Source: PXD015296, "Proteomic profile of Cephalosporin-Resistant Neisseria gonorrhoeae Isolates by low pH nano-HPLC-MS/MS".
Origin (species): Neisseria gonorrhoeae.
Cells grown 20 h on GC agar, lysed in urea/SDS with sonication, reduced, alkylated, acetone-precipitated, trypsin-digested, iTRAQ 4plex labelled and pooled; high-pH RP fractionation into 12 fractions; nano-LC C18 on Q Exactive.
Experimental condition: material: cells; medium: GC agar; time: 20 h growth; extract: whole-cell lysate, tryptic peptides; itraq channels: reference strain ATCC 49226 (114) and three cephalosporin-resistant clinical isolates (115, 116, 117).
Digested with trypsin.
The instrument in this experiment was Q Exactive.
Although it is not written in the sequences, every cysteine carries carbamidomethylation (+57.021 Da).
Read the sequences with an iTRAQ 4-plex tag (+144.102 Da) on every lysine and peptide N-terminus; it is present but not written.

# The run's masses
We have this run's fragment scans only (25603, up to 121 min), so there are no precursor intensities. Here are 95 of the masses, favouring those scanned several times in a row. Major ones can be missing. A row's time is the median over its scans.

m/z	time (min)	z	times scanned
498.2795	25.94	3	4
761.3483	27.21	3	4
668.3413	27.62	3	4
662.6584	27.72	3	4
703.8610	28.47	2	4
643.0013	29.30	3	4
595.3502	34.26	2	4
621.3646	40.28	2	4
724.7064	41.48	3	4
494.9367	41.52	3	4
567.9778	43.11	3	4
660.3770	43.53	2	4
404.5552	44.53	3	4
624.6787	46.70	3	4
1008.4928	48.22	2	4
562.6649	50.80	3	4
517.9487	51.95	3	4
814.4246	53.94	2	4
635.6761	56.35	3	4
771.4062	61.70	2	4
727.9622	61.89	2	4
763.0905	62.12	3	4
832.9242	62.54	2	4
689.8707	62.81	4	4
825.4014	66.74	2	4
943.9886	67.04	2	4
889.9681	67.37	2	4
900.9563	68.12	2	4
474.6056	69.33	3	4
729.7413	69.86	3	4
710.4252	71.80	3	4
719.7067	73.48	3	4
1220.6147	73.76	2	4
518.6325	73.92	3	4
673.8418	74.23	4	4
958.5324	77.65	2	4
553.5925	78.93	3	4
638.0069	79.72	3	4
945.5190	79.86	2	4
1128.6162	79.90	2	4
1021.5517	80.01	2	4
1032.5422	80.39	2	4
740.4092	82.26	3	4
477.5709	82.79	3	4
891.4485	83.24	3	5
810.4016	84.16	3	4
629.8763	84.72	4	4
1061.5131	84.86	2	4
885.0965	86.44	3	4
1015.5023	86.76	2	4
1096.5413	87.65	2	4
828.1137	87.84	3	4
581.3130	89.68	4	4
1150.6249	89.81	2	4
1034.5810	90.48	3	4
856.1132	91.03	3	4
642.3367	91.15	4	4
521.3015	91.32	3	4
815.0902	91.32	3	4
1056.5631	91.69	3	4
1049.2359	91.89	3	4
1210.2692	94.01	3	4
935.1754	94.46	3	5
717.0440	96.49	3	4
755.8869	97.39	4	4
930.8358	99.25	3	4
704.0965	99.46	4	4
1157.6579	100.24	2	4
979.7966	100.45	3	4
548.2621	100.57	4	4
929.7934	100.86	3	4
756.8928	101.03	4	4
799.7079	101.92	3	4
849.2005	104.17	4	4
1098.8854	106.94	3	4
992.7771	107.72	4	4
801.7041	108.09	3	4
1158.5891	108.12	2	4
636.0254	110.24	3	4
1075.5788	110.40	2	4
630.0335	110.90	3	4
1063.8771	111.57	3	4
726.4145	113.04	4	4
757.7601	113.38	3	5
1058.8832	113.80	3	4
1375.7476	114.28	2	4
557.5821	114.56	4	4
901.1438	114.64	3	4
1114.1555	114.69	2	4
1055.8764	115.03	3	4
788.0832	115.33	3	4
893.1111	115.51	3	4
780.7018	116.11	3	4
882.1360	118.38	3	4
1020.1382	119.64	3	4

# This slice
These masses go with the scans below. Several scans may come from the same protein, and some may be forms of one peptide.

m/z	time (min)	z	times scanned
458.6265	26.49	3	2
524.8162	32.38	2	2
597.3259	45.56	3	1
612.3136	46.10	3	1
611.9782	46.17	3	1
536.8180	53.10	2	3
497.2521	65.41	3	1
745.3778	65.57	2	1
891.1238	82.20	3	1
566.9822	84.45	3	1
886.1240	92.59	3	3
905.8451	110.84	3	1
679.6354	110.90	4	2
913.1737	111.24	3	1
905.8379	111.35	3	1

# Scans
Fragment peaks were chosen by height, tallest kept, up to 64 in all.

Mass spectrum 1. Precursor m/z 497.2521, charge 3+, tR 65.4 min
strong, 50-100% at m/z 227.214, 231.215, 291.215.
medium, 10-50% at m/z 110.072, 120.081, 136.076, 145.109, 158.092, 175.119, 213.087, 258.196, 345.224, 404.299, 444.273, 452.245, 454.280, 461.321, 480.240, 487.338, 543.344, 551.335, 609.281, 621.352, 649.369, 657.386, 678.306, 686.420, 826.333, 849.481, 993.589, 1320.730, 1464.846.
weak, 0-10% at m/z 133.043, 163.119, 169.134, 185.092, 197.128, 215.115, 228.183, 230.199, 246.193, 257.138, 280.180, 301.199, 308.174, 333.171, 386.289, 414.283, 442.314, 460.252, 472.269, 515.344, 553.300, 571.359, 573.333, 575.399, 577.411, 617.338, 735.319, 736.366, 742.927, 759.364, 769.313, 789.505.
Match: MGFECGLM(+15.99)LK
Posterior probability: 0.99
Peak annotations: 291.215 y1, 404.299 y2, 551.335 y3, 333.171 b2, 480.240 b3, 609.281 b4, 769.313 b5, 826.333 b6, 386.289 y2-H2O, 487.338 y3-CH4SO, 452.245 a3, 120.081 imm F, 133.043 imm C(cam), 145.109 whole tag
Further peaks fit a co-eluting peptide: LWVNPDCGLK (3+, m/z 497.28): 444.273 b2, 461.321 y3, 543.344 b3, 621.352 y4, 657.386 b4

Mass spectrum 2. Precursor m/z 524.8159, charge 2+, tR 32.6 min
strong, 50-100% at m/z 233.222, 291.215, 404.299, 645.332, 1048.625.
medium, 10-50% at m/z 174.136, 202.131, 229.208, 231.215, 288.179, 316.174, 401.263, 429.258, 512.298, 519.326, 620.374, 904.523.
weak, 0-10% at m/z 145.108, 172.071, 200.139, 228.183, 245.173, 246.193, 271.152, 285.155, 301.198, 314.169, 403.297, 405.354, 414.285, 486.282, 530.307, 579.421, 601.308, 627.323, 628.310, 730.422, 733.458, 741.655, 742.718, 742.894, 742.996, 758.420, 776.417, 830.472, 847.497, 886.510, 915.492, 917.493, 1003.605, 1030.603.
Match: no reliable match

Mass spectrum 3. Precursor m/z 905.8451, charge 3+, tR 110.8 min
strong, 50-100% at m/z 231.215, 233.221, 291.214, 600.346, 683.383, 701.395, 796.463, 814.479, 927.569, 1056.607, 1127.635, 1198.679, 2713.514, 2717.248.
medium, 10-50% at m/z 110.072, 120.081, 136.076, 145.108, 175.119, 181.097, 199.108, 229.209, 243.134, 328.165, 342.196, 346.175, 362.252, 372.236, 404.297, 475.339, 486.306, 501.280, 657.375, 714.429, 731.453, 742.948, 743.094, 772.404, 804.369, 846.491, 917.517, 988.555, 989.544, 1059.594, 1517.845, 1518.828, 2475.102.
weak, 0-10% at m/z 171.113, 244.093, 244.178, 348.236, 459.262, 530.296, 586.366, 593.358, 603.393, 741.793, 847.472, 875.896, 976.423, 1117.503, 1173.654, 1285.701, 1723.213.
Match: VGAEVTILEAAPTFLAAADQQIAK
Posterior probability: 0.99
Peak annotations: 291.214 y1, 362.252 y2, 475.339 y3, 603.393 y4, 731.453 y5, 917.517 y7, 459.262 y7++, 988.555 y8, 1059.594 y9, 530.296 y9++, 1517.845 y13, 244.178 b1, 372.236 b3, 501.280 b4, 600.346 b5, 701.395 b6, 814.479 b7, 927.569 b8, 1056.607 b9, 1127.635 b10, 1198.679 b11, 586.366 y4-NH3, 714.429 y5-NH3, 683.383 b6-H2O, 796.463 b7-H2O, 171.113 int(PT-CO), 181.097 int(PT-H2O), 199.108 int(PT), 243.134 int(LE), 244.093 int(DQ), 328.165 int(PTF-H2O), 346.175 int(PTF), 120.081 imm F, 145.108 whole tag

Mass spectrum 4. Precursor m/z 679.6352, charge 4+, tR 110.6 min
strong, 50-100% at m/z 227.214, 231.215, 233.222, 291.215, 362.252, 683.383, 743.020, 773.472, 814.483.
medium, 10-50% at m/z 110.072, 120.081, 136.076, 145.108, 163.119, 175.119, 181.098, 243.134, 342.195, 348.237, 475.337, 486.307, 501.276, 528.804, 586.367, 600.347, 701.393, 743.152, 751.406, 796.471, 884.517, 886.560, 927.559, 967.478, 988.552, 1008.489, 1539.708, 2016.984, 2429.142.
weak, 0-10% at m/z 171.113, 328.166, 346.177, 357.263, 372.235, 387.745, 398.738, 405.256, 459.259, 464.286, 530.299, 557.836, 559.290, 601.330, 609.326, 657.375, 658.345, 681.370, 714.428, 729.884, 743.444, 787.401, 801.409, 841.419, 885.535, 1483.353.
The same neutral mass as scan 3, at another charge and at about the same time. Recurring here: scan 3's b7, b8, y1, y2, y3, y7++, y8 and y9++.
Match: VGAEVTILEAAPTFLAAADQQIAK
Posterior probability: 0.99
Peak annotations: 291.215 y1, 362.252 y2, 475.337 y3, 459.259 y7++, 988.552 y8, 530.299 y9++, 372.235 b3, 501.276 b4, 600.347 b5, 701.393 b6, 814.483 b7, 927.559 b8, 586.367 y4-NH3, 714.428 y5-NH3, 683.383 b6-H2O, 796.471 b7-H2O, 328.166 int(PTF-H2O), 346.177 int(PTF), 601.330 int(PTFLAA), 120.081 imm F, 145.108 whole tag

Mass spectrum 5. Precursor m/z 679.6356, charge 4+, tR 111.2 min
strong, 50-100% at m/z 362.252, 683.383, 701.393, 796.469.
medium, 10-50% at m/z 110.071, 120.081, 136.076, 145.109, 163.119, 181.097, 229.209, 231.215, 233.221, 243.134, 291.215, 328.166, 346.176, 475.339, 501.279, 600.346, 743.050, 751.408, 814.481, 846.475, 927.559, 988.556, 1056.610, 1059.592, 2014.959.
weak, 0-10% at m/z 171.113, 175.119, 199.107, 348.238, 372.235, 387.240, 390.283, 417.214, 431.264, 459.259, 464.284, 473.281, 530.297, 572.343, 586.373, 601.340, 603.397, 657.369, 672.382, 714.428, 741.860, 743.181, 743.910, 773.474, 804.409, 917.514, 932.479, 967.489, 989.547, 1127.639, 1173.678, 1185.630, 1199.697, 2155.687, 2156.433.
Same neutral mass as scan 3, at another charge and at about the same time. Shared peaks include scan 3's y2, y3, y4, y7, y7++, y8, y9 and y9++.
Match: VGAEVTILEAAPTFLAAADQQIAK
Posterior probability: 0.99
Peak annotations: 291.215 y1, 362.252 y2, 475.339 y3, 603.397 y4, 846.475 y6, 917.514 y7, 459.259 y7++, 988.556 y8, 1059.592 y9, 530.297 y9++, 372.235 b3, 501.279 b4, 600.346 b5, 701.393 b6, 814.481 b7, 927.559 b8, 1056.610 b9, 1127.639 b10, 586.373 y4-NH3, 714.428 y5-NH3, 683.383 b6-H2O, 796.469 b7-H2O, 473.281 a4, 171.113 int(PT-CO), 181.097 int(PT-H2O), 199.107 int(PT), 243.134 int(LE), 328.166 int(PTF-H2O), 346.176 int(PTF), 417.214 int(APTF), 120.081 imm F, 145.109 whole tag

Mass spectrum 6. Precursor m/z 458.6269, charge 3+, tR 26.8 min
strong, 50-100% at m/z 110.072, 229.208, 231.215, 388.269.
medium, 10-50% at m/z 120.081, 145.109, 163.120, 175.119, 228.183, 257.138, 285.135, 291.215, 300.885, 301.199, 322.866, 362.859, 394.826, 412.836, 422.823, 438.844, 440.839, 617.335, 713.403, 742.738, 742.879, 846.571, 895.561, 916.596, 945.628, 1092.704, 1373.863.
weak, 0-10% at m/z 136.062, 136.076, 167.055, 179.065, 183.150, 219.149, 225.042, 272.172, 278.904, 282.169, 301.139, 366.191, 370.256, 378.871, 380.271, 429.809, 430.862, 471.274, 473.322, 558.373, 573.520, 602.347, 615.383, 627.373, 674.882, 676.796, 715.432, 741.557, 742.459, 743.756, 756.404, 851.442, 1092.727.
Match: HFVSVKPK
Posterior probability: 0.99
Peak annotations: 291.215 y1, 388.269 y2, 380.271 y4++, 846.571 y5, 945.628 y6, 473.322 y6++, 1092.704 y7, 282.169 b1, 370.256 y2-H2O, 1373.863 p, 558.373 int(VSVK), 110.072 imm H, 120.081 imm F, 145.109 whole tag

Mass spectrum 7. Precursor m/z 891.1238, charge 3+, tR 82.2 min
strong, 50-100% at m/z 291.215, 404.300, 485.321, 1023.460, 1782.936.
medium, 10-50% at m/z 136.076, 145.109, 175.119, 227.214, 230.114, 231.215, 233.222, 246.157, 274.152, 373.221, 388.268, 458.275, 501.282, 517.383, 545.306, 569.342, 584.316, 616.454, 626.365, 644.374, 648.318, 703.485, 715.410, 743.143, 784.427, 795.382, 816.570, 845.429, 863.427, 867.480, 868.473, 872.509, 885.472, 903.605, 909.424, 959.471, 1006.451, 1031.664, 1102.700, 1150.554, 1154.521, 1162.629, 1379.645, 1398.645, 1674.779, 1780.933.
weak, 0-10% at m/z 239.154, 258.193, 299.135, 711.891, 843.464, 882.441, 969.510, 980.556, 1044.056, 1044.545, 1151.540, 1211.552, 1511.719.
Match: LENM(+15.99)FNNMGETQAQSLSVIIK
Posterior probability: 0.99
Peak annotations: 291.215 y1, 404.300 y2, 517.383 y3, 616.454 y4, 703.485 y5, 816.570 y6, 903.605 y7, 1031.664 y8, 1102.700 y9, 258.193 b1, 501.282 b3, 648.318 b4, 795.382 b5, 909.424 b6, 1023.460 b7, 1154.521 b8, 1211.552 b9, 584.316 b4-CH4SO, 845.429 b6-CH4SO, 959.471 b7-CH4SO, 1006.451 b7-NH3, 145.109 whole tag

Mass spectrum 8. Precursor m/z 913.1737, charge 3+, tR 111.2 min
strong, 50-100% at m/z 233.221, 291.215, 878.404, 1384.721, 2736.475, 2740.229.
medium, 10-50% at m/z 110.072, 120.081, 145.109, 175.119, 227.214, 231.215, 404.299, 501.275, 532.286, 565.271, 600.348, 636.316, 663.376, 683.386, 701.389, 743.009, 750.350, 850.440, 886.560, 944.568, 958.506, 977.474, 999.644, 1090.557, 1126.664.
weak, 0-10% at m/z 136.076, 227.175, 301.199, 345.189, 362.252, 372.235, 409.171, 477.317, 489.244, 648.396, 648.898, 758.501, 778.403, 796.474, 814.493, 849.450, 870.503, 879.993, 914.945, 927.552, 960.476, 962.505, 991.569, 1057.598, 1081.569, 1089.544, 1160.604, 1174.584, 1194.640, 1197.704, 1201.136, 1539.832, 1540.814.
Against scan 3, this peptide measures about 21.99 Da heavier. Recurring here: scan 3's b3, b4, b5, b6, b7, b8, y1 and y2. Moved by the same mass: that scan's y9 to 1081.569, y13 to 1539.832.
Match: VGAEVTILEAAPTFLAAADQQIAK with a sodium ion in place of a proton (+21.982 Da) (unlocalised)
Posterior probability: 0.90
Peak annotations: 291.215 y1, 362.252 y2, 1081.569 y9, 1194.640 y10, 1539.832 y13, 962.505 y17++, 301.199 b2, 372.235 b3, 501.275 b4, 600.348 b5, 701.389 b6, 814.493 b7, 927.552 b8, 850.440 y6-H2O, 532.286 y9-H2O++, 683.386 b6-H2O, 796.474 b7-H2O, 120.081 imm F, 145.109 whole tag

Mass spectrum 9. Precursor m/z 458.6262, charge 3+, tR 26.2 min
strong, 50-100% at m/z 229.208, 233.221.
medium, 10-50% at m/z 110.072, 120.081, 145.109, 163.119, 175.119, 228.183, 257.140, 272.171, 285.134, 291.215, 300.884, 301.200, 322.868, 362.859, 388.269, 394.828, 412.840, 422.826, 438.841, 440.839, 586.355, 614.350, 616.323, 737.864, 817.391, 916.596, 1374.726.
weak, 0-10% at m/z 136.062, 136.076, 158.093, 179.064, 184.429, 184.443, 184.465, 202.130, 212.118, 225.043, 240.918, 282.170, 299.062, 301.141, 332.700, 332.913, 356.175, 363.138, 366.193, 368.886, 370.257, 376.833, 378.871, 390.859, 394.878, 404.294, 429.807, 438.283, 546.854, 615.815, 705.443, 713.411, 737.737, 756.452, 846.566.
Same precursor as scan 6. Shared peaks include scan 6's b1, y1, y2 and y5.
Match: HFVSVKPK
Posterior probability: 0.95
Peak annotations: 291.215 y1, 388.269 y2, 846.566 y5, 546.854 y7++, 282.170 b1, 370.257 y2-H2O, 110.072 imm H, 120.081 imm F, 145.109 whole tag

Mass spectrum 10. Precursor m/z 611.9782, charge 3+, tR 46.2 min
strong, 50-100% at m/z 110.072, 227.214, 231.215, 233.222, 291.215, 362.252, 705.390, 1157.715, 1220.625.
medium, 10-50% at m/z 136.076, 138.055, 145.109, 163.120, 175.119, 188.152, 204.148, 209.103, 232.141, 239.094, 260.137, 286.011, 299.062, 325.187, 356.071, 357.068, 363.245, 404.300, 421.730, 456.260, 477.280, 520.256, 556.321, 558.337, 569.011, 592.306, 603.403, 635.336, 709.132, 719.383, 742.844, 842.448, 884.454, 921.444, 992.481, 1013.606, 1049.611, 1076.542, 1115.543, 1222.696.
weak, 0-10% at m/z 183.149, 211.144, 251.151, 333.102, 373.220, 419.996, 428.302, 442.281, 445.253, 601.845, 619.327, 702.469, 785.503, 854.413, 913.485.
Match: SPLNYSDAHLDDAK
Posterior probability: 0.99
Peak annotations: 291.215 y1, 362.252 y2, 477.280 y3, 592.306 y4, 705.390 y5, 842.448 y6, 421.730 y6++, 913.485 y7, 1115.543 y9, 232.141 b1, 442.281 b3, 556.321 b4, 719.383 b5, 921.444 b7, 992.481 b8, 204.148 a1, 325.187 int(PLN), 110.072 imm H, 136.076 imm Y, 145.109 whole tag

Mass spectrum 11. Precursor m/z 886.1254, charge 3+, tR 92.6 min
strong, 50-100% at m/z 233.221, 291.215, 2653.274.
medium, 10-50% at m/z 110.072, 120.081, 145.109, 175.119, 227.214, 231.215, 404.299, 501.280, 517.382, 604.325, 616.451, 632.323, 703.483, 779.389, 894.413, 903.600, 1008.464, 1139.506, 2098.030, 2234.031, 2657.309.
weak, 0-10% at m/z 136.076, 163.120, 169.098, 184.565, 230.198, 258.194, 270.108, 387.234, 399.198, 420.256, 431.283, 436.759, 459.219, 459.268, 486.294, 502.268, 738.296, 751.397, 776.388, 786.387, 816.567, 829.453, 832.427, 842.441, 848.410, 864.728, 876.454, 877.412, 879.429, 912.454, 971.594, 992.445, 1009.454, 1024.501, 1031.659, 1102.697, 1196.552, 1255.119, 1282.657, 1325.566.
Compared with scan 7, the neutral mass is about 15.00 Da lighter. Recurring here: that scan's y2, y3, y4, y5, y6, y7, y8 and y9. Shifted by that mass: scan 7's b6 to 894.413, b7 to 1008.464, b8 to 1139.506.
Match: LENMFN(+0.98)NMGETQAQSLSVIIK
Posterior probability: 0.98
Peak annotations: 291.215 y1, 404.299 y2, 517.382 y3, 616.451 y4, 703.483 y5, 816.567 y6, 903.600 y7, 1031.659 y8, 1102.697 y9, 258.194 b1, 387.234 b2, 501.280 b3, 632.323 b4, 779.389 b5, 894.413 b6, 1008.464 b7, 1139.506 b8, 1325.566 b10, 230.198 a1, 604.325 a4, 751.397 a5, 120.081 imm F, 145.109 whole tag

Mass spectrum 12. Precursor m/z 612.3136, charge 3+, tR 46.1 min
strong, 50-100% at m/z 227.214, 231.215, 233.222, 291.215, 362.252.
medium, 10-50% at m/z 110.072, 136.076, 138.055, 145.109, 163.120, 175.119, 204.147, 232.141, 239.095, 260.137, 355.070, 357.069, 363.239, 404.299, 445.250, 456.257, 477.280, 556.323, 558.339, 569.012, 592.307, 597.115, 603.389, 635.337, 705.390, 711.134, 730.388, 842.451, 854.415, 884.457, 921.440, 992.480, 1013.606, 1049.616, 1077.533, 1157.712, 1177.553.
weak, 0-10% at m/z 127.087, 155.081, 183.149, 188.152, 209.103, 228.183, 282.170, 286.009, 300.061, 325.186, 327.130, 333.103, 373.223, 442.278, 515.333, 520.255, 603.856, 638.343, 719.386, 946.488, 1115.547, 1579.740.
Match: SPLNYSDAHLDDAK picked at isotope +1
Posterior probability: 0.99
Peak annotations: 291.215 y1, 362.252 y2, 477.280 y3, 592.307 y4, 705.390 y5, 842.451 y6, 1115.547 y9, 232.141 b1, 442.278 b3, 556.323 b4, 719.386 b5, 921.440 b7, 992.480 b8, 204.147 a1, 325.186 int(PLN), 110.072 imm H, 136.076 imm Y, 145.109 whole tag

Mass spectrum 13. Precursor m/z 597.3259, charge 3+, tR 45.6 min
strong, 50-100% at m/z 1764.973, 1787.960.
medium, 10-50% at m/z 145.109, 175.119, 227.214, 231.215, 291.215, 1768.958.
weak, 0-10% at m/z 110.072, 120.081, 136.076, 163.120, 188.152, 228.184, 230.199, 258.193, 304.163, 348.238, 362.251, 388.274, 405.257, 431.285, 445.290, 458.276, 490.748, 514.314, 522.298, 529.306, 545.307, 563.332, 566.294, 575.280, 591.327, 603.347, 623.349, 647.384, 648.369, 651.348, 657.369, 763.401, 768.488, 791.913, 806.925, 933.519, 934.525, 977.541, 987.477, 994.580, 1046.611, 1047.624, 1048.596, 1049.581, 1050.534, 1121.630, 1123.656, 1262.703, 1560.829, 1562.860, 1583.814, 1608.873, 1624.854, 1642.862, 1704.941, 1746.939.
Match: GLNAEAVGLEKDER picked at isotope +1
Posterior probability: 0.20
Competing matches: GLN(+0.98)AEAVGLEKDER, 0.05; none of these, 0.75
Peak annotations (top candidate): 175.119 y1, 304.163 y2, 933.519 y6, 545.307 y8++, 591.327 p-NH3+++, 145.109 whole tag, 934.525 y6 M+1

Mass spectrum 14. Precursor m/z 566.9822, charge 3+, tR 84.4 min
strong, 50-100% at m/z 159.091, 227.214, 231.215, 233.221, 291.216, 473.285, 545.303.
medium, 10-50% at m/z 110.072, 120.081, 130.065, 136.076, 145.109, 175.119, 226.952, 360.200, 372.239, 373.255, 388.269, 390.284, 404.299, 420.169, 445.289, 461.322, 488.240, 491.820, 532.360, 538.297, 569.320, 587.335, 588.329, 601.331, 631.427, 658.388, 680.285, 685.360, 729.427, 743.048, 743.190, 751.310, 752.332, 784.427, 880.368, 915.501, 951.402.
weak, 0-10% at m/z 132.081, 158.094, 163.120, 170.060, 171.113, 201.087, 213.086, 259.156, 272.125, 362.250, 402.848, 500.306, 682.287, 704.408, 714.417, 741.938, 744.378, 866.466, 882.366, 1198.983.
Match: TNLPN(+0.98)VWAIGDVVR
Posterior probability: 0.90
Peak annotations: 175.119 y1, 373.255 y3, 545.303 y5, 658.388 y6, 729.427 y7, 915.501 y8, 360.200 b2, 473.285 b3, 685.360 b5, 784.427 b6, 158.094 y1-NH3, 445.289 a3, 272.125 int(GDV), 159.091 imm W, 145.109 whole tag

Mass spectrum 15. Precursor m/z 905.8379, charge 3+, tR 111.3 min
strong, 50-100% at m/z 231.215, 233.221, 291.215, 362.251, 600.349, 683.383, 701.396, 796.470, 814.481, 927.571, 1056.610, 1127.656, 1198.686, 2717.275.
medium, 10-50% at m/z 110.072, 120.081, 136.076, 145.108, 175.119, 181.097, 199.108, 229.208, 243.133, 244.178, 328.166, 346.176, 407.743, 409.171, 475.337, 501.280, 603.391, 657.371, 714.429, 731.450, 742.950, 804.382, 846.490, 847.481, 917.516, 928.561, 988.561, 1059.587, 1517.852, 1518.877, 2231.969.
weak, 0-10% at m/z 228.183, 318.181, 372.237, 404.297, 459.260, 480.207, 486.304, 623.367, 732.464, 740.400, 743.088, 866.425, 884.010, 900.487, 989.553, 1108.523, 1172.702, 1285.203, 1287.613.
The same neutral mass as scan 4, at another charge. Recurring here: scan 4's b6, b7, b8, y1, y2, y3, y7++ and y8.
Match: VGAEVTILEAAPTFLAAADQQIAK
Posterior probability: 0.90
Peak annotations: 291.215 y1, 362.251 y2, 475.337 y3, 603.391 y4, 731.450 y5, 846.490 y6, 917.516 y7, 459.260 y7++, 988.561 y8, 1059.587 y9, 1517.852 y13, 244.178 b1, 372.237 b3, 501.280 b4, 600.349 b5, 701.396 b6, 814.481 b7, 927.571 b8, 1056.610 b9, 1127.656 b10, 1198.686 b11, 714.429 y5-NH3, 900.487 y7-NH3, 683.383 b6-H2O, 796.470 b7-H2O, 181.097 int(PT-H2O), 199.108 int(PT), 243.133 int(LE), 328.166 int(PTF-H2O), 346.176 int(PTF), 120.081 imm F, 145.108 whole tag

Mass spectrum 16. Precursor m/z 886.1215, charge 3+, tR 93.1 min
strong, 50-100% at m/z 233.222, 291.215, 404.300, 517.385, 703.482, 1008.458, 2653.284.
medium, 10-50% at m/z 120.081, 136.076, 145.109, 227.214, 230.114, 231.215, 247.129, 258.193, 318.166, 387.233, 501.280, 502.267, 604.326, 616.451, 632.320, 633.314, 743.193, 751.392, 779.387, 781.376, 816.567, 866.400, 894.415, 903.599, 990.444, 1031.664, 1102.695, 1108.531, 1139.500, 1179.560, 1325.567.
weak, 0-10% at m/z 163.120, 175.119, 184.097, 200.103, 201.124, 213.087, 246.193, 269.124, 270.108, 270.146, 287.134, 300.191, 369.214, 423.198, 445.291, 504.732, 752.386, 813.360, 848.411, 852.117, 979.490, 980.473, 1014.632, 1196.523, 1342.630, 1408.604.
The same precursor as scan 11. The peaks in common include that scan's y2, y3, y4, y5, y6, y7, y8 and y9.
Match: LENMFN(+0.98)NMGETQAQSLSVIIK
Posterior probability: 0.98
Peak annotations: 291.215 y1, 404.300 y2, 517.385 y3, 616.451 y4, 703.482 y5, 816.567 y6, 903.599 y7, 1031.664 y8, 1102.695 y9, 258.193 b1, 387.233 b2, 501.280 b3, 632.320 b4, 779.387 b5, 894.415 b6, 1008.458 b7, 1139.500 b8, 1196.523 b9, 1325.567 b10, 1014.632 y8-NH3, 990.444 b7-H2O, 1408.604 b11-H2O, 604.326 a4, 751.392 a5, 200.103 int(QA), 201.124 int(SL), 230.114 int(TQ), 269.124 int(AQS-H2O), 287.134 int(AQS), 300.191 int(LSV), 120.081 imm F, 145.109 whole tag

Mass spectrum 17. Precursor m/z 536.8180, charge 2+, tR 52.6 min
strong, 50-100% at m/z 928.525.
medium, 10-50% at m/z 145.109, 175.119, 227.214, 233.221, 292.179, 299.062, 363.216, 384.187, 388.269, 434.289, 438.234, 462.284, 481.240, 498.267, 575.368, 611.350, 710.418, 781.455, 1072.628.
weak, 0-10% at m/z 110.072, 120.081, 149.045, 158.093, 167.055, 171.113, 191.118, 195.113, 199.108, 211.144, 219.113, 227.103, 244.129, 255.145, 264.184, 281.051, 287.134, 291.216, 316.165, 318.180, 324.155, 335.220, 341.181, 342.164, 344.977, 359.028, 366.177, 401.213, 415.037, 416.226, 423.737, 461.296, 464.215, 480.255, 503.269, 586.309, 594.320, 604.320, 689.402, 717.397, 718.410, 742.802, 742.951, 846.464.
Match: FAVLPPER
Posterior probability: 0.99
Peak annotations: 175.119 y1, 401.213 y3, 498.267 y4, 611.350 y5, 710.418 y6, 781.455 y7, 292.179 b1, 363.216 b2, 462.284 b3, 575.368 b4, 158.093 y1-NH3, 287.134 y2-NH3, 384.187 y3-NH3, 480.255 y4-H2O, 481.240 y4-NH3, 594.320 y5-NH3, 264.184 a1, 335.220 a2, 434.289 a3, 1072.628 p, 171.113 int(AV), 195.113 int(PP), 199.108 int(PE-CO), 211.144 int(LP), 227.103 int(PE), 324.155 int(PPE), 120.081 imm F, 145.109 whole tag

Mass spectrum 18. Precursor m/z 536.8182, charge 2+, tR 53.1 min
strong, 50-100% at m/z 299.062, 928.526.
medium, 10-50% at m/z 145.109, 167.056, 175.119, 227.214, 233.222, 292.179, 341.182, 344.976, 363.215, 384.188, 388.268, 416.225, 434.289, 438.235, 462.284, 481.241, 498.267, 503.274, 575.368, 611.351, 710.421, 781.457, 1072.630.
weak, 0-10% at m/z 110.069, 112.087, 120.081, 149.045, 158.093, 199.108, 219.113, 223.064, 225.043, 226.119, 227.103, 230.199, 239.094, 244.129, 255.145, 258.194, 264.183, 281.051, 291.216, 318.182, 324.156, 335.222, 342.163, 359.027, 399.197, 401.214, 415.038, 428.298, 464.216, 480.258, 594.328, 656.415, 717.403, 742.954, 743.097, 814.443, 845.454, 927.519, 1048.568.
Same precursor as scan 17. Shared peaks include that scan's b3, b4, y1, y3, y4, y5, y6 and y7.
Match: FAVLPPER
Posterior probability: 0.99
Peak annotations: 175.119 y1, 401.214 y3, 498.267 y4, 611.351 y5, 710.421 y6, 781.457 y7, 292.179 b1, 363.215 b2, 462.284 b3, 575.368 b4, 158.093 y1-NH3, 384.188 y3-NH3, 480.258 y4-H2O, 481.241 y4-NH3, 594.328 y5-NH3, 264.183 a1, 335.222 a2, 434.289 a3, 1072.630 p, 324.156 int(PPE), 112.087 imm R-NH3, 120.081 imm F, 145.109 whole tag

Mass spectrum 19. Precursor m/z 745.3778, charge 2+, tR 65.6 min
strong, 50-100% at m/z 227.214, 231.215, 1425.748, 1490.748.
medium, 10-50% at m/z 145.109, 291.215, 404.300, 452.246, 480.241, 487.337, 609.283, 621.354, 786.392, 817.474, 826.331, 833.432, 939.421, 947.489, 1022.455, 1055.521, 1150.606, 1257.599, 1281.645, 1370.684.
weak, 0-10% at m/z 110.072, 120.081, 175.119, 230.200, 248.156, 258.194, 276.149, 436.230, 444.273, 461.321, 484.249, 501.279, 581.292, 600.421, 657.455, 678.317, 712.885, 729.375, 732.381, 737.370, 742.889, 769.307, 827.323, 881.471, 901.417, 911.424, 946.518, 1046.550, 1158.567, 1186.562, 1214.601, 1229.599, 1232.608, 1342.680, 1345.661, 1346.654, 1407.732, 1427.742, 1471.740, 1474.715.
Same neutral mass as scan 1, at another charge and at about the same time. Recurring here: that scan's b3, b4, b5, b6, y1 and y2.
Match: MGFECGLM(+15.99)LK
Posterior probability: 0.99
Peak annotations: 291.215 y1, 404.300 y2, 881.471 y6, 1214.601 y9, 276.149 b1, 480.241 b3, 609.283 b4, 769.307 b5, 826.331 b6, 939.421 b7, 487.337 y3-CH4SO, 600.421 y4-CH4SO, 817.474 y6-CH4SO, 946.518 y7-CH4SO, 1150.606 y9-CH4SO, 1022.455 b8-CH4SO, 248.156 a1, 452.246 a3, 581.292 a4, 911.424 a7, 120.081 imm F, 145.109 whole tag

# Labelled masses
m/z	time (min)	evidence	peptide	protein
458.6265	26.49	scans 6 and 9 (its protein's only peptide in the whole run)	HFVSVKPK	avtA (rests on one peptide)
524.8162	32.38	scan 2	unknown	-
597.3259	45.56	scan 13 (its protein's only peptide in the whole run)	GLNAEAVGLEKDER picked at isotope +1 (only a guess)	odhL, if the peptide is right (rests on one peptide)
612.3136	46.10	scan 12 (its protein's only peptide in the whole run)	SPLNYSDAHLDDAK picked at isotope +1	cysS (rests on one peptide)
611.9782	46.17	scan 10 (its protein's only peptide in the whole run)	SPLNYSDAHLDDAK	cysS (rests on one peptide)
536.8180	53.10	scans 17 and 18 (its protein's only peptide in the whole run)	FAVLPPER	lgtE (or a close relative) (rests on one peptide)
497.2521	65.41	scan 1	MGFECGLM(+15.99)LK	infB
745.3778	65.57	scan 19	MGFECGLM(+15.99)LK	infB
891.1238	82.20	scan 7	LENM(+15.99)FNNMGETQAQSLSVIIK	infB
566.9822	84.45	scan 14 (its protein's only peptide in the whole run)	TNLPN(+0.98)VWAIGDVVR	odhL (rests on one peptide)
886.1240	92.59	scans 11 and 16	LENMFN(+0.98)NMGETQAQSLSVIIK	infB
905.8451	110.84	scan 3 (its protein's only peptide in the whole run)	VGAEVTILEAAPTFLAAADQQIAK	odhL (rests on one peptide)
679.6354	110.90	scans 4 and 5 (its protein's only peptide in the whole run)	VGAEVTILEAAPTFLAAADQQIAK	odhL (rests on one peptide)
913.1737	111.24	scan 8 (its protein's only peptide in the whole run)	VGAEVTILEAAPTFLAAADQQIAK + a sodium ion in place of a proton (+21.982 Da) (site open)	odhL (rests on one peptide)
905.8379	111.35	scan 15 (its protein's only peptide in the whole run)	VGAEVTILEAAPTFLAAADQQIAK	odhL (rests on one peptide)

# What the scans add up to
- Scans 1, 7, 11, 16 and 19: 2 peptides of Translation initiation factor IF-2 (infB, Q5F797). These scans cover residues 728-748 and 911-920 of its 943 residues.
- Scans 3, 4, 5, 8, 14 and 15: 2 peptides of Dihydrolipoyl dehydrogenase (odhL, A0AB74ERL6). These scans cover residues 206-229 and 314-327 of its 477 residues. Scan 13 may belong here too.